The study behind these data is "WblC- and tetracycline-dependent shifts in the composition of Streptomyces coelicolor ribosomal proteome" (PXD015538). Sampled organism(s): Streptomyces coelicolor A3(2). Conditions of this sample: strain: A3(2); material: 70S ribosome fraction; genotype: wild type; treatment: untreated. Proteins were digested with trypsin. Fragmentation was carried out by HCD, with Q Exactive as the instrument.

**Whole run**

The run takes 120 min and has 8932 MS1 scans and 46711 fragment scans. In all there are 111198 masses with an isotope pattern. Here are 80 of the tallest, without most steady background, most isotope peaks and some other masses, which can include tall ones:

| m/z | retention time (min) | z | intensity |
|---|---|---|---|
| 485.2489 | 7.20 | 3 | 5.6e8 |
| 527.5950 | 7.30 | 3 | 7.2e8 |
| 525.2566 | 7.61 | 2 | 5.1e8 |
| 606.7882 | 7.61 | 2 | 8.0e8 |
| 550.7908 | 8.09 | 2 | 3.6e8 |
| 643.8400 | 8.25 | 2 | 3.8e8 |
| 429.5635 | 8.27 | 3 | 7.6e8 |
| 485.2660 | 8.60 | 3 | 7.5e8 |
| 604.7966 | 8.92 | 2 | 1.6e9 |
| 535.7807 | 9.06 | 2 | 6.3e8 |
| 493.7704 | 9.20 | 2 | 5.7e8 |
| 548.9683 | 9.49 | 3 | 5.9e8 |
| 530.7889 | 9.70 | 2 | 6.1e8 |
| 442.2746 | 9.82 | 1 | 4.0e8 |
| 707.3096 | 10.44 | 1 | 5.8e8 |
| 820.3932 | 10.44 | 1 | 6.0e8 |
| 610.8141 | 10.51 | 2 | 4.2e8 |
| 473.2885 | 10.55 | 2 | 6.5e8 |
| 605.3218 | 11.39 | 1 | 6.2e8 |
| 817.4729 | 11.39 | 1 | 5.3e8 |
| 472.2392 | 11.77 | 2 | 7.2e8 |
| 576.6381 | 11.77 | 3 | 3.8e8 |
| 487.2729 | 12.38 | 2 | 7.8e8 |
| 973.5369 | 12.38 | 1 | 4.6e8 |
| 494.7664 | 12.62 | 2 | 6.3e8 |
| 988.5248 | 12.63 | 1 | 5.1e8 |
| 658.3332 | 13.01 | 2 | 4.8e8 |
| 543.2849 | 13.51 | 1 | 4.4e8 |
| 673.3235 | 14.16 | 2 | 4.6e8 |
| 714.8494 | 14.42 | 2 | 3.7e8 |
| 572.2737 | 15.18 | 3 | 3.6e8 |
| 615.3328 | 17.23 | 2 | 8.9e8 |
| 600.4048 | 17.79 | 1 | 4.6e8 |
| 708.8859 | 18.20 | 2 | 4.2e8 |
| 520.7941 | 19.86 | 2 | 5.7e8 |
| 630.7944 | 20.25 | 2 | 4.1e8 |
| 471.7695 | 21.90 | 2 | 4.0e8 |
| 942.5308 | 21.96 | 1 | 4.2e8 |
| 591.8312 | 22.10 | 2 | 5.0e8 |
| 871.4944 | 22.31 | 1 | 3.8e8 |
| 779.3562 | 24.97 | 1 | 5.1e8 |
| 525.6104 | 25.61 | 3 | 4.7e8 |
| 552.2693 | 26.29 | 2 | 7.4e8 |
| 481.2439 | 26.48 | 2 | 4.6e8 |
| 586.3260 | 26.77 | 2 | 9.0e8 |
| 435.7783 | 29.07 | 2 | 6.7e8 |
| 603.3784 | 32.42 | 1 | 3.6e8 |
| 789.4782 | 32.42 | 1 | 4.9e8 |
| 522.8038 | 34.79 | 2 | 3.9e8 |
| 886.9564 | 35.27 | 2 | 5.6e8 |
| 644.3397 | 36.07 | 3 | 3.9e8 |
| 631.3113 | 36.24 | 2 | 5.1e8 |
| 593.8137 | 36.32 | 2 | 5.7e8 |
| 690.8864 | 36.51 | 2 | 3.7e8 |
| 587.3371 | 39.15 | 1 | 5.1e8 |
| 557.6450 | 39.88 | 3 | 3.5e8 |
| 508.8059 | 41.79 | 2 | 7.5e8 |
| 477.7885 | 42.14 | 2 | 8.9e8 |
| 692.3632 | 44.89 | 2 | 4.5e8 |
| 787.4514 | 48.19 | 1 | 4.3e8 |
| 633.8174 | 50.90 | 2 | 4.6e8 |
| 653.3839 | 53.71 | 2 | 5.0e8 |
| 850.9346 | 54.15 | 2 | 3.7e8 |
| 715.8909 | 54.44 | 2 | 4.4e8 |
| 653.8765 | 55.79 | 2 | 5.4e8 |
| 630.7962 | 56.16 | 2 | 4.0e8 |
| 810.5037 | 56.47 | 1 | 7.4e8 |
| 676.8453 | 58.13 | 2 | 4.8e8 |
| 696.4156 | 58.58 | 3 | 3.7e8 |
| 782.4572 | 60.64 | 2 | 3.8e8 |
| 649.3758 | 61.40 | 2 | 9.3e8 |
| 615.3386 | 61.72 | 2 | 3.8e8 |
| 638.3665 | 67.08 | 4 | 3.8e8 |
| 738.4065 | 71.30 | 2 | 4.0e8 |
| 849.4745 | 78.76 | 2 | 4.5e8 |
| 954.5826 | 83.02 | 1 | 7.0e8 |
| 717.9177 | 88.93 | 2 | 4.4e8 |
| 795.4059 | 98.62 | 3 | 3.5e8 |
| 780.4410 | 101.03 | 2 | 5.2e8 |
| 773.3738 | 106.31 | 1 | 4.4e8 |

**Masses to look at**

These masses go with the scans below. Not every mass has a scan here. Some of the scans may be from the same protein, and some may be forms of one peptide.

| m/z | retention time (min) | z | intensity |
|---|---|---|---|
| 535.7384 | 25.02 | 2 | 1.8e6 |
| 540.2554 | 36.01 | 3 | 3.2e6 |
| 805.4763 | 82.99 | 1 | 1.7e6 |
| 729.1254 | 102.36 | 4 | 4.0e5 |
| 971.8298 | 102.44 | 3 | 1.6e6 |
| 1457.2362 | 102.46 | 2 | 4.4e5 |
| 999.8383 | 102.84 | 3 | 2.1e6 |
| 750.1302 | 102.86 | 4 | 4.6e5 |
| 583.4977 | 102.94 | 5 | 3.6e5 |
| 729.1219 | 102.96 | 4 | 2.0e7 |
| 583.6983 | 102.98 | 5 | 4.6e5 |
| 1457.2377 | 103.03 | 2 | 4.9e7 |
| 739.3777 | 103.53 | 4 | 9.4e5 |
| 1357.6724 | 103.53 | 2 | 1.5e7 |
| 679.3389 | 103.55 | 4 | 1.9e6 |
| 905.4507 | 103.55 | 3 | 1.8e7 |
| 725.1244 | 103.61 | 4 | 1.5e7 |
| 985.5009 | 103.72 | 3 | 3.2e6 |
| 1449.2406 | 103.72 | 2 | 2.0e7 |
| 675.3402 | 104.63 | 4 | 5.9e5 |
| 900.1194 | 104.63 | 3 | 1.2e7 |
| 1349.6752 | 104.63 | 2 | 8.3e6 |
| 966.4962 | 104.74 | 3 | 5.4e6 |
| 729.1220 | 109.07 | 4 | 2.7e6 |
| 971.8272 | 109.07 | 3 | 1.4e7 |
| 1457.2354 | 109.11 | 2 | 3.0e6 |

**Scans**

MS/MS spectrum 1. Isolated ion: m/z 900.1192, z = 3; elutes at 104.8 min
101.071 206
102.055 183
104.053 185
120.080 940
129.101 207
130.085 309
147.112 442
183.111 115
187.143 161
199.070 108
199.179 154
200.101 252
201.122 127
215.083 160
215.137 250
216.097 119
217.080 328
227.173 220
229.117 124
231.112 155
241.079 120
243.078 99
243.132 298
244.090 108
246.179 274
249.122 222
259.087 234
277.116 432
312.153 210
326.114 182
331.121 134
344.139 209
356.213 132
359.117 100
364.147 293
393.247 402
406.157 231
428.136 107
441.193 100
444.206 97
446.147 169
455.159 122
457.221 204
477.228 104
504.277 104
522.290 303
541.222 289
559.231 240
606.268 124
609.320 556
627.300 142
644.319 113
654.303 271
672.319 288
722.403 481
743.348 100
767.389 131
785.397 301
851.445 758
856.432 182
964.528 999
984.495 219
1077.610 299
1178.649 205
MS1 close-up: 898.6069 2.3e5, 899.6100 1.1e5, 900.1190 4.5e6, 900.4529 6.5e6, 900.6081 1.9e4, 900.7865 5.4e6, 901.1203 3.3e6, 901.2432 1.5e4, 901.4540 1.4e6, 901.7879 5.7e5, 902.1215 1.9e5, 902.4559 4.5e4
Peptide: LSQDDLLAQFEEMTLIELSEFVK
How sure: 0.99
Source protein: Large ribosomal subunit protein bL12 (rplL, P41102)
Annotation: 101.07 imm Q; 102.06 imm E; 104.05 imm M; 120.08 imm F; 129.10 y1-18; 130.09 y1-17; 147.11 y1; 183.11 b2-18; 187.14 int TL-28; 199.07 int SE-18; 199.18 int LL-28; 200.10 int AQ; 201.12 b2; 215.14 int TL; 216.10 int SQ; 217.08 int SE; 227.17 int LL; 229.12 int DL; 243.13 int IE; 244.09 int QD; 246.18 y2; 249.12 int FE-28; 277.12 int FE; 312.15 b3-17; 331.12 int SQD; 356.21 int LIE; 359.12 int QDD; 364.15 int SEF; 393.25 y3; 406.16 int FEE; 444.21 b4; 446.15 int SQDD; 477.23 int LSEF; 504.28 y4-18; 522.29 y4; 541.22 b5-18; 559.23 b5; 609.32 y5; 644.32 a6; 654.30 b6-18; 672.32 b6; 722.40 y6; 767.39 b7-18; 785.40 b7; 851.45 y7; 856.43 b8; 964.53 y8; 984.50 b9; 1077.61 y9; 1178.65 y10

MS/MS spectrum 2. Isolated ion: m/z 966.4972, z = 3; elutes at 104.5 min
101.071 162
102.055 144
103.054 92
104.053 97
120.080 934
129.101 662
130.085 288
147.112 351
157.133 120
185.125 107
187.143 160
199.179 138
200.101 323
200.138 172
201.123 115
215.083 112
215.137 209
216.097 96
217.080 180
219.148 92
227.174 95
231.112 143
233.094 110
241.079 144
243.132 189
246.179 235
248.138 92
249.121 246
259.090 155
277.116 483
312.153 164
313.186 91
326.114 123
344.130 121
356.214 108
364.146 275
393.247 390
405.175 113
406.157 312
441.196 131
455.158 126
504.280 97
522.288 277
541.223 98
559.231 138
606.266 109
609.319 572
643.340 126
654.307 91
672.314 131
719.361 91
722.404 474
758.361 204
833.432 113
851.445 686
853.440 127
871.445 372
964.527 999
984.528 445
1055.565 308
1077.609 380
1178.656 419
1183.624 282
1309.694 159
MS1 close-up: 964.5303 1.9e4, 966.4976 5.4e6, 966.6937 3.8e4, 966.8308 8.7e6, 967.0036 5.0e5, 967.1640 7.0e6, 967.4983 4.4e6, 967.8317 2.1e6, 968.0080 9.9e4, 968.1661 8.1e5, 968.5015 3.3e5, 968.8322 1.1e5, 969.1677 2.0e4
Against scan 1, this peptide measures about 199.13 Da heavier. Recurring here: scan 1's y3, y4, y5, y6, y7, y8, y9 and y10. Moved by the same mass: scan 1's b4 to 643.34 (b6 here), b5 to 758.36 (b7 here), b6 to 871.45 (b8 here), b7 to 984.53 (b9 here), b8 to 1055.57 (b10 here).
Peptide: AKLSQDDLLAQFEEMTLIELSEFVK
How sure: 0.99
Source protein: Large ribosomal subunit protein bL12 (rplL, P41102)
Annotation: 101.07 imm Q; 102.06 imm E; 104.05 imm M; 120.08 imm F; 129.10 y1-18; 130.09 y1-17; 147.11 y1; 157.13 int LA-28; 185.13 int LA; 187.14 int TL-28; 199.18 int LL-28; 200.10 int AQ; 200.14 b2; 201.12 int LS; 215.08 int MT-18; 215.14 int TL; 216.10 int SQ; 217.08 int SE; 227.17 int LL; 233.09 int MT; 241.08 int EE-18; 243.13 int IE; 246.18 y2; 249.12 int FE-28; 259.09 int EE; 277.12 int FE; 313.19 int LAQ; 356.21 int LIE; 364.15 int SEF; 393.25 y3; 405.18 int QFE; 406.16 int FEE; 504.28 y4-18; 522.29 y4; 609.32 y5; 643.34 b6; 722.40 y6; 758.36 b7; 833.43 y7-18; 851.45 y7; 853.44 b8-18; 871.45 b8; 964.53 y8; 984.53 b9; 1055.57 b10; 1077.61 y9; 1178.66 y10; 1183.62 b11; 1309.69 y11

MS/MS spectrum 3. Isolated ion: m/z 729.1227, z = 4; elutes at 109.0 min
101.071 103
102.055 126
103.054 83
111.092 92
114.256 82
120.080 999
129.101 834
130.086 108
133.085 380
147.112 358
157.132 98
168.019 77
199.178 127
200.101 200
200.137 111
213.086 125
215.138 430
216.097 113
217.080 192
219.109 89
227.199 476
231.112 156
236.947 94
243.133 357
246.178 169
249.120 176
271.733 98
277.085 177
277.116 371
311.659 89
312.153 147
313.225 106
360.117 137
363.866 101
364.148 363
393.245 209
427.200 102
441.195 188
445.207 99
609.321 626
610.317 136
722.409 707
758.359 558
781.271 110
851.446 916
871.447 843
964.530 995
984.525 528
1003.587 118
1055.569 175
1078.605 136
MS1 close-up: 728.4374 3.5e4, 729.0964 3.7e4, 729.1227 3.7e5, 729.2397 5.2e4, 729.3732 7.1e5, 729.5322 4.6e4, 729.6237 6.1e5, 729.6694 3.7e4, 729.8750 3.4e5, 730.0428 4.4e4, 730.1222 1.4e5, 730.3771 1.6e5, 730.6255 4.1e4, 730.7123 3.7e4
Relative to scan 2, the neutral mass is about 15.99 Da heavier. Recurring here: that scan's b10, y1, y2, y3, y5, y6, y7 and y8.
Peptide: AKLSQDDLLAQFEEM(+15.99)TLIELSEFVK
How sure: 0.99
Source protein: Large ribosomal subunit protein bL12 (rplL, P41102)
Annotation: 101.07 imm Q; 102.06 imm E; 120.08 imm F; 129.10 y1-18; 130.09 y1-17; 147.11 y1; 200.10 int AQ; 200.14 b2; 215.14 int TL; 216.10 int SQ; 217.08 int SE; 243.13 int IE; 246.18 y2; 249.12 int FE-28; 277.09 int EM(+15.99); 277.12 int FE; 313.23 b3; 364.15 int SEF; 393.25 y3; 609.32 y5; 722.41 y6; 758.36 b7; 851.45 y7; 871.45 b8; 964.53 y8; 984.53 b9; 1055.57 b10

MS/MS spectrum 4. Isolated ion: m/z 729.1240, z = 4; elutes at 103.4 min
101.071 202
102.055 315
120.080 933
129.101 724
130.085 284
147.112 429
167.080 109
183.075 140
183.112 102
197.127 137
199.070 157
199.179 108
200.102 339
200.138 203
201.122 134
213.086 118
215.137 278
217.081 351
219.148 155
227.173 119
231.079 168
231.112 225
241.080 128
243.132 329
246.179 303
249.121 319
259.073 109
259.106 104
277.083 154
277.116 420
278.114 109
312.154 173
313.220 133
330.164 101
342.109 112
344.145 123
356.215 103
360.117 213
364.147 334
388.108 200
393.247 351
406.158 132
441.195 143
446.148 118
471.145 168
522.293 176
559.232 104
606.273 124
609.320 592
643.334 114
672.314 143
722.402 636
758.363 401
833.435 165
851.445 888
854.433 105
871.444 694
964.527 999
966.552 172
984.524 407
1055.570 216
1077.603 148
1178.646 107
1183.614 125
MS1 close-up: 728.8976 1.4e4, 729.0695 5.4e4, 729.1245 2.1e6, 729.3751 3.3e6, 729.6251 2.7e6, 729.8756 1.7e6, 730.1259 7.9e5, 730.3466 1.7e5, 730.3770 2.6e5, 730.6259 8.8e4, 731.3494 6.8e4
The same precursor as scan 3, but 6 min earlier. The peaks in common include scan 3's b10, y1, y2, y3, y5, y6, y7 and y8.
Peptide: AKLSQDDLLAQFEEM(+15.99)TLIELSEFVK
How sure: 0.99
Source protein: Large ribosomal subunit protein bL12 (rplL, P41102)
Annotation: 101.07 imm Q; 102.06 imm E; 120.08 imm F; 129.10 y1-18; 130.09 y1-17; 147.11 y1; 183.11 b2-17; 197.13 y3^2+; 199.07 int SE-18; 199.18 int LL-28; 200.10 int AQ; 200.14 b2; 201.12 int LS; 215.14 int TL; 217.08 int SE; 227.17 int LL; 243.13 int IE; 246.18 y2; 249.12 int FE-28; 259.07 int EM(+15.99)-18; 259.11 int FE-18; 277.08 int EM(+15.99); 277.12 int FE; 312.15 int ELS-18; 313.22 b3; 330.16 int ELS; 344.15 int DDL; 356.22 int LIE; 364.15 int SEF; 393.25 y3; 406.16 int FEE; 446.15 int SQDD; 522.29 y4; 609.32 y5; 643.33 b6; 722.40 y6; 758.36 b7; 833.44 y7-18; 851.45 y7; 871.44 b8; 964.53 y8; 984.52 b9; 1055.57 b10; 1077.60 y9; 1178.65 y10; 1183.61 b11

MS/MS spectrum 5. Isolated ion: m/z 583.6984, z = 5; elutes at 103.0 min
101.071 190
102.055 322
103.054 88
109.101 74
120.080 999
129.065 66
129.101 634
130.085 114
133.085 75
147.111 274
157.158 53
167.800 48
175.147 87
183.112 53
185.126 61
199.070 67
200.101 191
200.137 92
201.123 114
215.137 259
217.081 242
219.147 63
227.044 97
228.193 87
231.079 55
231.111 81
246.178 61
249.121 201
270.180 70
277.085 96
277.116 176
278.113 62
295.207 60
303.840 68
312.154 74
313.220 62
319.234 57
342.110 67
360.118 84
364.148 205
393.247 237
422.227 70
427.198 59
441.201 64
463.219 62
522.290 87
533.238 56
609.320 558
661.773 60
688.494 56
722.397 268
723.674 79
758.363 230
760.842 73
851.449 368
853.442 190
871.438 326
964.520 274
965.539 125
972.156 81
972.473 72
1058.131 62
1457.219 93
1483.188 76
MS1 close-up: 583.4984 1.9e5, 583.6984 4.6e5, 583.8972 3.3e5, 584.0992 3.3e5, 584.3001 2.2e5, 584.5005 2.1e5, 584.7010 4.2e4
Peptide: AKLSQDDLLAQFEEM(+15.99)TLIELSEFVK at M+1
How sure: 0.98
Source protein: Large ribosomal subunit protein bL12 (rplL, P41102)
Annotation: 101.07 imm Q; 102.06 imm E; 120.08 imm F; 129.10 y1-18; 130.09 y1-17; 147.11 y1; 183.11 b2-17; 185.13 int LA; 199.07 int SE-18; 200.10 int AQ; 200.14 b2; 201.12 int LS; 215.14 int TL; 217.08 int SE; 246.18 y2; 249.12 int FE-28; 277.09 int EM(+15.99); 277.12 int FE; 295.21 b3-18; 313.22 b3; 364.15 int SEF; 393.25 y3; 522.29 y4; 609.32 y5; 722.40 y6; 758.36 b7; 851.45 y7; 853.44 b8-18; 871.44 b8; 964.52 y8

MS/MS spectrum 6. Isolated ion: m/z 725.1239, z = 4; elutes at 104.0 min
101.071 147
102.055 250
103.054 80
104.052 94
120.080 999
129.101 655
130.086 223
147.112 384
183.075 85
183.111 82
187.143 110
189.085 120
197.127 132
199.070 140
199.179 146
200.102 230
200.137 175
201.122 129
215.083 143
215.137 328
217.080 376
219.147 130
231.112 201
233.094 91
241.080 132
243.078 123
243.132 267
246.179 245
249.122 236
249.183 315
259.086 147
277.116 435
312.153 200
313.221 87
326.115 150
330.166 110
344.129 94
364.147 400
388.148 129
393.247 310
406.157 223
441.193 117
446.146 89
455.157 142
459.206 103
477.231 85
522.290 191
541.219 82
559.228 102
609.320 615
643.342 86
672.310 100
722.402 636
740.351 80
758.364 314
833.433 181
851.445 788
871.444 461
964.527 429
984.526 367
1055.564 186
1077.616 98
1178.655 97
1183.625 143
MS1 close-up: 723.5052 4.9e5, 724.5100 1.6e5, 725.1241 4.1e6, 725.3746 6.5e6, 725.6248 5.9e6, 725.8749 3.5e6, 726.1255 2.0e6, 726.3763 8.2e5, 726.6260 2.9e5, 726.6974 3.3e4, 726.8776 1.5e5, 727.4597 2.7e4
The same neutral mass as scan 2, at another charge. The peaks in common include that scan's y3, y4, y5, y6, y7, y8, y9 and y10.
Peptide: AKLSQDDLLAQFEEMTLIELSEFVK
How sure: 0.99
Source protein: Large ribosomal subunit protein bL12 (rplL, P41102)
Annotation: 101.07 imm Q; 102.06 imm E; 104.05 imm M; 120.08 imm F; 129.10 y1-18; 130.09 y1-17; 147.11 y1; 183.11 b2-17; 187.14 int TL-28; 189.09 int SE-28; 197.13 y3^2+; 199.07 int SE-18; 200.10 int AQ; 200.14 b2; 201.12 int LS; 215.08 int MT-18; 215.14 int TL; 217.08 int SE; 233.09 int MT; 243.13 int IE; 246.18 y2; 249.12 int FE-28; 277.12 int FE; 312.15 int ELS-18; 313.22 b3; 330.17 int ELS; 364.15 int SEF; 388.15 int FEE-18; 393.25 y3; 406.16 int FEE; 446.15 int SQDD; 459.21 int ELSE; 477.23 int LSEF; 522.29 y4; 609.32 y5; 643.34 b6; 722.40 y6; 740.35 b7-18; 758.36 b7; 833.43 y7-18; 851.45 y7; 871.44 b8; 964.53 y8; 984.53 b9; 1055.56 b10; 1077.62 y9; 1178.66 y10; 1183.63 b11

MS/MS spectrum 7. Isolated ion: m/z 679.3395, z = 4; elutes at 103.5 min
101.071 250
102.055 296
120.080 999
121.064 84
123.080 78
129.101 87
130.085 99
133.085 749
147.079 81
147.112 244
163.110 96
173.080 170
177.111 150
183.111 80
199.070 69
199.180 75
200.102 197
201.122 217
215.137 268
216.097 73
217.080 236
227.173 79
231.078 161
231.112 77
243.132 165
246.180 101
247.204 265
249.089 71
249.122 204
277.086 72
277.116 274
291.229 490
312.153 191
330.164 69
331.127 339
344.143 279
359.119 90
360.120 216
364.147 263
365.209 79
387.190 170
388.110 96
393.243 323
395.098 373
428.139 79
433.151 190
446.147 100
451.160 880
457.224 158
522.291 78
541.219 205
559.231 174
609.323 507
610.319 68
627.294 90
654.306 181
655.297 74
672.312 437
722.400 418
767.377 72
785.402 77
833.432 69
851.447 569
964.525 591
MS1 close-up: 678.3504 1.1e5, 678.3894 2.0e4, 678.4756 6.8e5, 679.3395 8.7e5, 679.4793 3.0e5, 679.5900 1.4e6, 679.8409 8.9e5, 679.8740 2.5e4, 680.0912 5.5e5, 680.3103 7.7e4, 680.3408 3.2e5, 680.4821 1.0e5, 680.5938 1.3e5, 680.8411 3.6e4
Relative to scan 1, the neutral mass is about 15.99 Da heavier. Shared peaks include scan 1's y1, y2, y3, y4, y5, y6, y7 and y8.
Peptide: LSQDDLLAQFEEM(+15.99)TLIELSEFVK
How sure: 0.99
Source protein: Large ribosomal subunit protein bL12 (rplL, P41102)
Annotation: 101.07 imm Q; 102.06 imm E; 120.08 imm F; 129.10 y1-18; 130.09 y1-17; 147.11 y1; 183.11 b2-18; 199.07 int SE-18; 199.18 int LL-28; 200.10 int AQ; 201.12 b2; 215.14 int TL; 216.10 int SQ; 217.08 int SE; 227.17 int LL; 231.08 int M(+15.99)T-18; 243.13 int IE; 246.18 y2; 249.09 int M(+15.99)T; 249.12 int FE-28; 277.09 int EM(+15.99); 277.12 int FE; 312.15 b3-17; 330.16 int ELS; 344.14 int DDL; 359.12 int QDD; 364.15 int SEF; 393.24 y3; 446.15 int SQDD; 457.22 int DDLL; 522.29 y4; 541.22 b5-18; 559.23 b5; 609.32 y5; 654.31 b6-18; 655.30 b6-17; 672.31 b6; 722.40 y6; 767.38 b7-18; 785.40 b7; 833.43 y7-18; 851.45 y7; 964.53 y8

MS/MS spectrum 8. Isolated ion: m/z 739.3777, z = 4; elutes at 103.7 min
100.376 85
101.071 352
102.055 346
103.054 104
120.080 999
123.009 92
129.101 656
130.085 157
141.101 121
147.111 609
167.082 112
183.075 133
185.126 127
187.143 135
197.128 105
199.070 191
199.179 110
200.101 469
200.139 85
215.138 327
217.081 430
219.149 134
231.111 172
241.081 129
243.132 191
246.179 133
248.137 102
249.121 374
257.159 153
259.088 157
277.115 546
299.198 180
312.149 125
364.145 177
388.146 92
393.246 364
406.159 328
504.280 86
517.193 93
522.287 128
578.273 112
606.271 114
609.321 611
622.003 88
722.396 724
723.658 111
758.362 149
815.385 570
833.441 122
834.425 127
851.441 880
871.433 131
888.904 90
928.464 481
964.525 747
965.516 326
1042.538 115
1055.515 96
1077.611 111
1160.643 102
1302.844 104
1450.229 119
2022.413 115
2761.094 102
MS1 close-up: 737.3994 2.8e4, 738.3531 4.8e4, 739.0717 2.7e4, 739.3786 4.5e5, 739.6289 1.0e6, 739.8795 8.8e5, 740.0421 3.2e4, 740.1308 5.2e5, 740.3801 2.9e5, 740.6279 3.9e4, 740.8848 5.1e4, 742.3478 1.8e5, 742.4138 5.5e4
Compared with scan 2, the neutral mass is about 57.01 Da heavier. The peaks in common include that scan's y2, y3, y4, y5, y6, y7, y8 and y9. Shifted by that mass: that scan's b7 to 815.39, b8 to 928.46.
Peptide: (+57.02)-AKLSQDDLLAQFEEMTLIELSEFVK
How sure: 0.60
Next best: AK(+57.02)LSQDDLLAQFEEMTLIELSEFVK (confidence 0.15); another sequence or form (confidence 0.25)
Source protein: Large ribosomal subunit protein bL12 (rplL, P41102), if the peptide is right
Annotation for the leading candidate: 101.07 a1; 102.06 imm E; 120.08 b2-18^2+; 129.10 y1-18; 130.09 y1-17; 147.11 y1; 185.13 int LA; 187.14 int TL-28; 197.13 y3^2+; 199.07 int SE-18; 200.10 int AQ; 215.14 int TL; 217.08 int SE; 241.08 int EE-18; 243.13 int IE; 246.18 y2; 249.12 int FE-28; 257.16 b2; 259.09 int EE; 277.12 int FE; 364.15 int SEF; 388.15 int FEE-18; 393.25 y3; 406.16 int FEE; 504.28 y4-18; 522.29 y4; 609.32 y5; 722.40 y6; 815.39 b7; 833.44 y7-18; 834.43 y7-17; 851.44 y7; 928.46 b8; 964.53 y8; 1077.61 y9; 1160.64 y10-18

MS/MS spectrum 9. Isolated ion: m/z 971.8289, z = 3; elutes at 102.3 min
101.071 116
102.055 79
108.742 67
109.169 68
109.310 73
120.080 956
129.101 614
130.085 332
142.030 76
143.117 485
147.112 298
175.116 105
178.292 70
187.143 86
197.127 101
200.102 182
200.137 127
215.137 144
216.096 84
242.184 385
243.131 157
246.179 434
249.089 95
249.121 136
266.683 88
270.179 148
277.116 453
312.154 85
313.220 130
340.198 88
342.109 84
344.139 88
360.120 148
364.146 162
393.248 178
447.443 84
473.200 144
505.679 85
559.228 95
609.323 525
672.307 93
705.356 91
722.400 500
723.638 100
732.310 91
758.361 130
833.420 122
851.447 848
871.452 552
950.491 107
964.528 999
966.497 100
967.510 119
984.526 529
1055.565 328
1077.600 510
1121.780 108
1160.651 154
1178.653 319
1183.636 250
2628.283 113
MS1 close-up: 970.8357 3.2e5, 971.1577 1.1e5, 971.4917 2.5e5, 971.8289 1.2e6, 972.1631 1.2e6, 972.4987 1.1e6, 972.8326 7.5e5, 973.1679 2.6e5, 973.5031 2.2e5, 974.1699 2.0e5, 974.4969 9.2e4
Same neutral mass as scan 4, in a different charge state. The peaks in common include that scan's y3, y3^2+, y5, y6, y7, y8, y9 and y10.
Peptide: AKLSQDDLLAQFEEM(+15.99)TLIELSEFVK
How sure: 0.99
Source protein: Large ribosomal subunit protein bL12 (rplL, P41102)
Annotation: 101.07 imm Q; 102.06 imm E; 120.08 imm F; 129.10 y1-18; 130.09 y1-17; 147.11 y1; 187.14 int TL-28; 197.13 y3^2+; 200.10 int AQ; 200.14 b2; 215.14 int TL; 216.10 int SQ; 242.18 int KL; 243.13 int IE; 246.18 y2; 249.09 int M(+15.99)T; 249.12 int FE-28; 277.12 int FE; 313.22 b3; 364.15 int SEF; 393.25 y3; 609.32 y5; 722.40 y6; 758.36 b7; 833.42 y7-18; 851.45 y7; 871.45 b8; 950.49 precursor-64^3+; 964.53 y8; 967.51 b9-17; 984.53 b9; 1055.57 b10; 1077.60 y9; 1160.65 y10-18; 1178.65 y10; 1183.64 b11

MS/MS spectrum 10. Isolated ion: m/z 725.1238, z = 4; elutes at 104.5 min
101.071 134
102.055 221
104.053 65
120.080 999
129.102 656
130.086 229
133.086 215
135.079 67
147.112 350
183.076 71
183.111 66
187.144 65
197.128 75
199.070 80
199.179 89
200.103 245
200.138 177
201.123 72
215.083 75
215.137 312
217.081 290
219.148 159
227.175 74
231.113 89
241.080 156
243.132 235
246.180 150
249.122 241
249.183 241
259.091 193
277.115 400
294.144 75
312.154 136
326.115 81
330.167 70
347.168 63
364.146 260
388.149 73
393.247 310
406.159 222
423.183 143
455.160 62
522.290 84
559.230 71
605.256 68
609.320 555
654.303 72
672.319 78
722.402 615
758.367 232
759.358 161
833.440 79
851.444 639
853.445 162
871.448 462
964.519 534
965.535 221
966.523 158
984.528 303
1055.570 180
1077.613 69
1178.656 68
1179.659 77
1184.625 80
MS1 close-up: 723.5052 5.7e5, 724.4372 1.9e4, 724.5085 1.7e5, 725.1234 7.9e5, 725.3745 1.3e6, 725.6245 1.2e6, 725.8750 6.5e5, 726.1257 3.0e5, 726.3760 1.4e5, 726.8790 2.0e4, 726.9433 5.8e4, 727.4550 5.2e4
Same precursor as scan 6. Shared peaks include scan 6's y3^2+, y4, y5, y6, y7, y8, y9 and y10.
Peptide: AKLSQDDLLAQFEEMTLIELSEFVK
How sure: 0.99
Source protein: Large ribosomal subunit protein bL12 (rplL, P41102)
Annotation: 101.07 imm Q; 102.06 imm E; 104.05 imm M; 120.08 imm F; 129.10 y1-18; 130.09 y1-17; 147.11 y1; 183.11 b2-17; 187.14 int TL-28; 197.13 y3^2+; 199.07 int SE-18; 199.18 int LL-28; 200.10 int AQ; 200.14 b2; 201.12 int LS; 215.14 int TL; 217.08 int SE; 227.18 int LL; 241.08 int EE-18; 243.13 int IE; 246.18 y2; 249.12 int FE-28; 259.09 int EE; 277.12 int FE; 312.15 int ELS-18; 330.17 int ELS; 347.17 int AQF; 364.15 int SEF; 388.15 int FEE-18; 393.25 y3; 406.16 int FEE; 522.29 y4; 609.32 y5; 722.40 y6; 758.37 b7; 833.44 y7-18; 851.44 y7; 853.45 b8-18; 871.45 b8; 964.52 y8; 966.52 b9-18; 984.53 b9; 1055.57 b10; 1077.61 y9; 1178.66 y10; 1179.66 y10 iso1

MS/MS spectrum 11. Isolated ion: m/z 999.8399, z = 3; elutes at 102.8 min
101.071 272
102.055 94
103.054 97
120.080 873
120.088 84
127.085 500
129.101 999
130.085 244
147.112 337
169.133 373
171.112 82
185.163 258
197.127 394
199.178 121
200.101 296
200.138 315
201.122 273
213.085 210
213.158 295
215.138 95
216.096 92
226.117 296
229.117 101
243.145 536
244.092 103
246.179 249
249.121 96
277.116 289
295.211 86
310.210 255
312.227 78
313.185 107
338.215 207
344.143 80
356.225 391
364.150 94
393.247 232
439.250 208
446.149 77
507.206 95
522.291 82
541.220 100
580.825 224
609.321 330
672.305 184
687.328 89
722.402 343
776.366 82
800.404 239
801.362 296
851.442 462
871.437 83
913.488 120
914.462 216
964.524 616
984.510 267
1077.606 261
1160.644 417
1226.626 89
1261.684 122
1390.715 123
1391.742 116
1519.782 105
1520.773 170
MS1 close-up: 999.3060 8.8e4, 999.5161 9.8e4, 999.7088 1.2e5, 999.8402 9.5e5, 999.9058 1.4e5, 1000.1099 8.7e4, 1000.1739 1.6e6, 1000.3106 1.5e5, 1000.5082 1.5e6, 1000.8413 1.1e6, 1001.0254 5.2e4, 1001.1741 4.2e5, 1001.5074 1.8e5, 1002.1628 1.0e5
Against scan 4, this peptide measures about 84.03 Da heavier. The peaks in common include that scan's y3, y3^2+, y4, y5, y6, y7, y8 and y9.
Peptide: (+42.01)-AK(+42.01)LSQDDLLAQFEEM(+15.99)TLIELSEFVK
How sure: 0.90
Source protein: Large ribosomal subunit protein bL12 (rplL, P41102)
Annotation: 101.07 imm Q; 102.06 imm E; 120.08 imm F; 129.10 y1-18; 130.09 y1-17; 147.11 y1; 197.13 y3^2+; 246.18 y2; 313.19 int LAQ; 344.14 int DDL; 364.15 int SEF; 393.25 y3; 446.15 int SQDD; 522.29 y4; 580.83 y10-18^2+; 609.32 y5; 722.40 y6; 851.44 y7; 964.52 y8; 1077.61 y9; 1160.64 y10-18; 1261.68 y11-64; 1519.78 y13-64; 1520.77 y13-64 iso1

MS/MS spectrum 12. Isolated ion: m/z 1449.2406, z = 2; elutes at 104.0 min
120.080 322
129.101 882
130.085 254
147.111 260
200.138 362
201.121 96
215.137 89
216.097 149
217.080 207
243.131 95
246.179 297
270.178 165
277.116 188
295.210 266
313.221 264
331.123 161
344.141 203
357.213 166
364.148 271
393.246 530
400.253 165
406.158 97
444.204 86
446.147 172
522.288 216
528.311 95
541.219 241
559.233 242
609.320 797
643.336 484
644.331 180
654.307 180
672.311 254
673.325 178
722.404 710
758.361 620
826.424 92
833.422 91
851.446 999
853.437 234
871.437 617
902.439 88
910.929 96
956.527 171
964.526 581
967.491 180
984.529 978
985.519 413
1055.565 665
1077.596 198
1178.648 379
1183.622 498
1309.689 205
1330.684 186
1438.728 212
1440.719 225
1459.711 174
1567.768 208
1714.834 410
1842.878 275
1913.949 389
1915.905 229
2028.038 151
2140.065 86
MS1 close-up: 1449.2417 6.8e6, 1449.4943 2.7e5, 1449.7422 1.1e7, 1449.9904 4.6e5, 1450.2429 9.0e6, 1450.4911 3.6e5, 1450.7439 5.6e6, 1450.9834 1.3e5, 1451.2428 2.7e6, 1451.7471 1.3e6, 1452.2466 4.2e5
The same neutral mass as scan 6, in a different charge state and at about the same time. Recurring here: scan 6's y3, y4, y5, y6, y7, y8, y9 and y10.
Peptide: AKLSQDDLLAQFEEMTLIELSEFVK
How sure: 0.99
Source protein: Large ribosomal subunit protein bL12 (rplL, P41102)
Annotation: 120.08 imm F; 129.10 y1-18; 130.09 y1-17; 147.11 y1; 200.14 b2; 201.12 int LS; 215.14 int TL; 216.10 int SQ; 217.08 int SE; 243.13 int IE; 246.18 y2; 277.12 int FE; 295.21 b3-18; 313.22 b3; 331.12 int SQD; 344.14 int DDL; 364.15 int SEF; 393.25 y3; 400.25 b4; 406.16 int FEE; 444.20 int LSQD; 446.15 int SQDD; 522.29 y4; 528.31 b5; 609.32 y5; 643.34 b6; 722.40 y6; 758.36 b7; 833.42 y7-18; 851.45 y7; 853.44 b8-18; 871.44 b8; 910.93 b16^2+; 956.53 a9; 964.53 y8; 984.53 b9; 1055.57 b10; 1077.60 y9; 1178.65 y10; 1183.62 b11; 1309.69 y11; 1330.68 b12; 1438.73 y12; 1440.72 precursor-17^2+; 1459.71 b13; 1567.77 y13; 1714.83 y14; 1842.88 y15; 1913.95 y16; 1915.91 b17-18

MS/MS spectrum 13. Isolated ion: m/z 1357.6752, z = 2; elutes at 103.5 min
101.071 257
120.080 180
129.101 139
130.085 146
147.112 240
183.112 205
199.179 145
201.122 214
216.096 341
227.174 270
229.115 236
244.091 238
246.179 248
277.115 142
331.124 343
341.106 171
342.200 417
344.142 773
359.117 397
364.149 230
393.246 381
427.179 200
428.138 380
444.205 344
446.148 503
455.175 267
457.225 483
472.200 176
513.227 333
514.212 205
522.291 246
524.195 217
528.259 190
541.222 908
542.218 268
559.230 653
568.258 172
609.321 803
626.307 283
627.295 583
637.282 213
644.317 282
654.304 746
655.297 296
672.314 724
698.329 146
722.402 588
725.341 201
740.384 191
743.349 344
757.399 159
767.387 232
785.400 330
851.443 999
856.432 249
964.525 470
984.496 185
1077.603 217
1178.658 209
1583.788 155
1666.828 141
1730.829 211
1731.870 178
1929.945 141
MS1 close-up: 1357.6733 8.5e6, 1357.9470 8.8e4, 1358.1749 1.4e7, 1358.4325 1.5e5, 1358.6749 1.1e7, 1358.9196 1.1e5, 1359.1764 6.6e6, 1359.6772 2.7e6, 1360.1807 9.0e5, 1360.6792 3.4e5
Same neutral mass as scan 7, in a different charge state and at about the same time. Recurring here: scan 7's y1, y2, y3, y4, y5, y6, y7 and y8.
Peptide: LSQDDLLAQFEEM(+15.99)TLIELSEFVK
How sure: 0.99
Source protein: Large ribosomal subunit protein bL12 (rplL, P41102)
Annotation: 101.07 imm Q; 120.08 imm F; 129.10 y1-18; 130.09 y1-17; 147.11 y1; 183.11 b2-18; 199.18 int LL-28; 201.12 b2; 216.10 int SQ; 227.17 int LL; 229.12 int DL; 244.09 int QD; 246.18 y2; 277.12 int FE; 331.12 int SQD; 342.20 int DLL; 344.14 int DDL; 359.12 int QDD; 364.15 int SEF; 393.25 y3; 427.18 b4-17; 444.21 b4; 446.15 int SQDD; 457.23 int DDLL; 472.20 int QDDL; 522.29 y4; 541.22 b5-18; 559.23 b5; 609.32 y5; 644.32 a6; 654.30 b6-18; 655.30 b6-17; 672.31 b6; 722.40 y6; 757.40 a7; 767.39 b7-18; 785.40 b7; 851.44 y7; 856.43 b8; 964.53 y8; 984.50 b9; 1077.60 y9; 1178.66 y10; 1583.79 y13; 1730.83 y14; 1929.95 y16

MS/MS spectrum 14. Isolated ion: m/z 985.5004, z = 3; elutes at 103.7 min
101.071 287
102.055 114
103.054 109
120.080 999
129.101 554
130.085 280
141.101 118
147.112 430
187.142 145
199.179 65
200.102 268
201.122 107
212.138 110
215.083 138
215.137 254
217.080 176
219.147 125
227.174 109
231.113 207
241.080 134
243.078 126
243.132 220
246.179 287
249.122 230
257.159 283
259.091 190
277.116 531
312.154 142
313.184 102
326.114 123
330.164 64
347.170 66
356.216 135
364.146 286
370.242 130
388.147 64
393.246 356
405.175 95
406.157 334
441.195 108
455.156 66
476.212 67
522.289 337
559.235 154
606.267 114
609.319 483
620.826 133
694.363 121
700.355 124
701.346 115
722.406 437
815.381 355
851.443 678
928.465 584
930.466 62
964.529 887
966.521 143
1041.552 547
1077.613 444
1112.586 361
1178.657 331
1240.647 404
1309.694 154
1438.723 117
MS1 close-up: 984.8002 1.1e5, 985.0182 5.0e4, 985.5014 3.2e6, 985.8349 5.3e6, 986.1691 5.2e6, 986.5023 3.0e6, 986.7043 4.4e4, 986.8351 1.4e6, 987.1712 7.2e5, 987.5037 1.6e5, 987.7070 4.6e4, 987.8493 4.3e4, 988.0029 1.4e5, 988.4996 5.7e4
Relative to scan 2, this peptide measures about 57.01 Da heavier. Recurring here: scan 2's y4, y5, y6, y7, y8, y9, y10 and y11. Shifted by that mass: that scan's b6 to 700.36, b7 to 815.38, b8 to 928.47, b9 to 1041.55, b10 to 1112.59.
Peptide: (+57.02)-AKLSQDDLLAQFEEMTLIELSEFVK
How sure: 0.50
Next best: AK(+57.02)LSQDDLLAQFEEMTLIELSEFVK (confidence 0.20); another sequence or form (confidence 0.30)
Source protein: Large ribosomal subunit protein bL12 (rplL, P41102), if the peptide is right
Annotation for the leading candidate: 101.07 a1; 102.06 imm E; 120.08 b2-18^2+; 129.10 y1-18; 130.09 y1-17; 147.11 y1; 187.14 int TL-28; 199.18 int LL-28; 200.10 int AQ; 201.12 int LS; 215.14 int TL; 217.08 int SE; 227.17 int LL; 241.08 int EE-18; 243.13 int IE; 246.18 y2; 249.12 int FE-28; 257.16 b2; 259.09 int EE; 277.12 int FE; 312.15 int ELS-18; 313.18 int LAQ; 330.16 int ELS; 347.17 int AQF; 356.22 int LIE; 364.15 int SEF; 370.24 b3; 388.15 int FEE-18; 393.25 y3; 405.18 int QFE; 406.16 int FEE; 476.21 int AQFE; 522.29 y4; 609.32 y5; 620.83 b11^2+; 694.36 b12^2+; 700.36 b6; 722.41 y6; 815.38 b7; 851.44 y7; 928.47 b8; 964.53 y8; 1041.55 b9; 1077.61 y9; 1112.59 b10; 1178.66 y10; 1240.65 b11; 1309.69 y11; 1438.72 y12

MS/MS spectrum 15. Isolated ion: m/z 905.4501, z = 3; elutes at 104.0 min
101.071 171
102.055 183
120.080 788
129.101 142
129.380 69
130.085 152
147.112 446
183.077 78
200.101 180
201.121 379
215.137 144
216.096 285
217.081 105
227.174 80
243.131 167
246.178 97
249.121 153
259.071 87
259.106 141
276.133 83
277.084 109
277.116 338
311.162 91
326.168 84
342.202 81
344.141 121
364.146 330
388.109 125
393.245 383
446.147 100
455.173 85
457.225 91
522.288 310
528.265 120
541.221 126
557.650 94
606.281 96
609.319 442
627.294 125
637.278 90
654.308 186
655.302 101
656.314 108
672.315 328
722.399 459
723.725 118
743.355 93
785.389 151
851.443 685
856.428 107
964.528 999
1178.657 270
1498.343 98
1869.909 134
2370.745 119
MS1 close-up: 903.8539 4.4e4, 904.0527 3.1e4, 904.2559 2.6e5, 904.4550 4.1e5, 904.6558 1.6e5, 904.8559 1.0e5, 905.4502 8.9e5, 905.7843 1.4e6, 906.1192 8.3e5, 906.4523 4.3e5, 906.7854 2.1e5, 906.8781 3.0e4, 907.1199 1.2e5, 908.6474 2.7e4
The same neutral mass as scan 7, in a different charge state and at about the same time. Shared peaks include scan 7's y1, y2, y3, y4, y5, y6, y7 and y8.
Peptide: LSQDDLLAQFEEM(+15.99)TLIELSEFVK
How sure: 0.99
Source protein: Large ribosomal subunit protein bL12 (rplL, P41102)
Annotation: 101.07 imm Q; 102.06 imm E; 120.08 imm F; 129.10 y1-18; 130.09 y1-17; 147.11 y1; 200.10 int AQ; 201.12 b2; 215.14 int TL; 216.10 int SQ; 217.08 int SE; 227.17 int LL; 243.13 int IE; 246.18 y2; 249.12 int FE-28; 259.07 int EM(+15.99)-18; 259.11 int FE-18; 276.13 int QF; 277.08 int EM(+15.99); 277.12 int FE; 344.14 int DDL; 364.15 int SEF; 393.25 y3; 446.15 int SQDD; 457.23 int DDLL; 522.29 y4; 541.22 b5-18; 609.32 y5; 654.31 b6-18; 672.32 b6; 722.40 y6; 785.39 b7; 851.44 y7; 856.43 b8; 964.53 y8; 1178.66 y10

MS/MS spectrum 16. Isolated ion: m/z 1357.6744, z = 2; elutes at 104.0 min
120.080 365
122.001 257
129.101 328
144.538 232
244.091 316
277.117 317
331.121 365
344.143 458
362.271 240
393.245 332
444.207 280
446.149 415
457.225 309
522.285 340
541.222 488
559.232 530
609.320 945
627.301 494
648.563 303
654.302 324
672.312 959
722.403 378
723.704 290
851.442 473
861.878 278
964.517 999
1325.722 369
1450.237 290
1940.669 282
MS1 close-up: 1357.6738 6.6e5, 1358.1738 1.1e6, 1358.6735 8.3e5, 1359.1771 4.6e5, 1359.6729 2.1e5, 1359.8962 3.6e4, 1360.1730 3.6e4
Same precursor as scan 13. Shared peaks include that scan's b5, b6, y3, y4, y5, y6, y7 and y8.
Peptide: LSQDDLLAQFEEM(+15.99)TLIELSEFVK
How sure: 0.90
Source protein: Large ribosomal subunit protein bL12 (rplL, P41102)
Annotation: 120.08 imm F; 129.10 y1-18; 244.09 int QD; 277.12 int FE; 331.12 int SQD; 344.14 int DDL; 393.25 y3; 444.21 b4; 446.15 int SQDD; 457.23 int DDLL; 522.29 y4; 541.22 b5-18; 559.23 b5; 609.32 y5; 654.30 b6-18; 672.31 b6; 722.40 y6; 851.44 y7; 964.52 y8

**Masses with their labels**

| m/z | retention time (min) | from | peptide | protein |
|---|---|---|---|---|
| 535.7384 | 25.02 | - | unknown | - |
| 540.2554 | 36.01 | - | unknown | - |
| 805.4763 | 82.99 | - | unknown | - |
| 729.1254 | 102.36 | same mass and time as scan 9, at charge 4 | AKLSQDDLLAQFEEM(+15.99)TLIELSEFVK | rplL |
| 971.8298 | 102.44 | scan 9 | AKLSQDDLLAQFEEM(+15.99)TLIELSEFVK | rplL |
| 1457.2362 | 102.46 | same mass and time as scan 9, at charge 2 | AKLSQDDLLAQFEEM(+15.99)TLIELSEFVK | rplL |
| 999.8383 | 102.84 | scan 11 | (+42.01)-AK(+42.01)LSQDDLLAQFEEM(+15.99)TLIELSEFVK | rplL |
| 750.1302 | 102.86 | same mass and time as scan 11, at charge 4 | (+42.01)-AK(+42.01)LSQDDLLAQFEEM(+15.99)TLIELSEFVK | rplL |
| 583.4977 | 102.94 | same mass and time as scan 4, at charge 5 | AKLSQDDLLAQFEEM(+15.99)TLIELSEFVK | rplL |
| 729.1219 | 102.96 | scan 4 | AKLSQDDLLAQFEEM(+15.99)TLIELSEFVK | rplL |
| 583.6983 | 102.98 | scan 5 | AKLSQDDLLAQFEEM(+15.99)TLIELSEFVK at M+1 | rplL |
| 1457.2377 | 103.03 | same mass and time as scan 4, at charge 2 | AKLSQDDLLAQFEEM(+15.99)TLIELSEFVK | rplL |
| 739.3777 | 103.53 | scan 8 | (+57.02)-AKLSQDDLLAQFEEMTLIELSEFVK (uncertain) | rplL, if the peptide is right |
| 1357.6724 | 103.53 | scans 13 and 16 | LSQDDLLAQFEEM(+15.99)TLIELSEFVK | rplL |
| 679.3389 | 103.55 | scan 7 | LSQDDLLAQFEEM(+15.99)TLIELSEFVK | rplL |
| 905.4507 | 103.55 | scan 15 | LSQDDLLAQFEEM(+15.99)TLIELSEFVK | rplL |
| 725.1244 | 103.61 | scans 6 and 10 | AKLSQDDLLAQFEEMTLIELSEFVK | rplL |
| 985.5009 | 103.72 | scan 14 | (+57.02)-AKLSQDDLLAQFEEMTLIELSEFVK (uncertain) | rplL, if the peptide is right |
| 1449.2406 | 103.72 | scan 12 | AKLSQDDLLAQFEEMTLIELSEFVK | rplL |
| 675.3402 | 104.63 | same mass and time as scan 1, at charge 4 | LSQDDLLAQFEEMTLIELSEFVK | rplL |
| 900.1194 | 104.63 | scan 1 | LSQDDLLAQFEEMTLIELSEFVK | rplL |
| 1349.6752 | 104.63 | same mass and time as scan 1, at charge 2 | LSQDDLLAQFEEMTLIELSEFVK | rplL |
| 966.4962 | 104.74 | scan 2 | AKLSQDDLLAQFEEMTLIELSEFVK | rplL |
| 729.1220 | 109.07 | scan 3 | AKLSQDDLLAQFEEM(+15.99)TLIELSEFVK | rplL |
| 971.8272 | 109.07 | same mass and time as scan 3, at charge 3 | AKLSQDDLLAQFEEM(+15.99)TLIELSEFVK | rplL |
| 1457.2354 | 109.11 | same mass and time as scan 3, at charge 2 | AKLSQDDLLAQFEEM(+15.99)TLIELSEFVK | rplL |

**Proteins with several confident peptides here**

- Scans 1, 2, 3, 4, 5, 6, 7, 9, 10, 11, 12, 13, 15 and 16: 2 peptides of Large ribosomal subunit protein bL12 (rplL, P41102). These scans cover residues 2-26 of its 127 residues. Scans 8 and 14 may belong here too.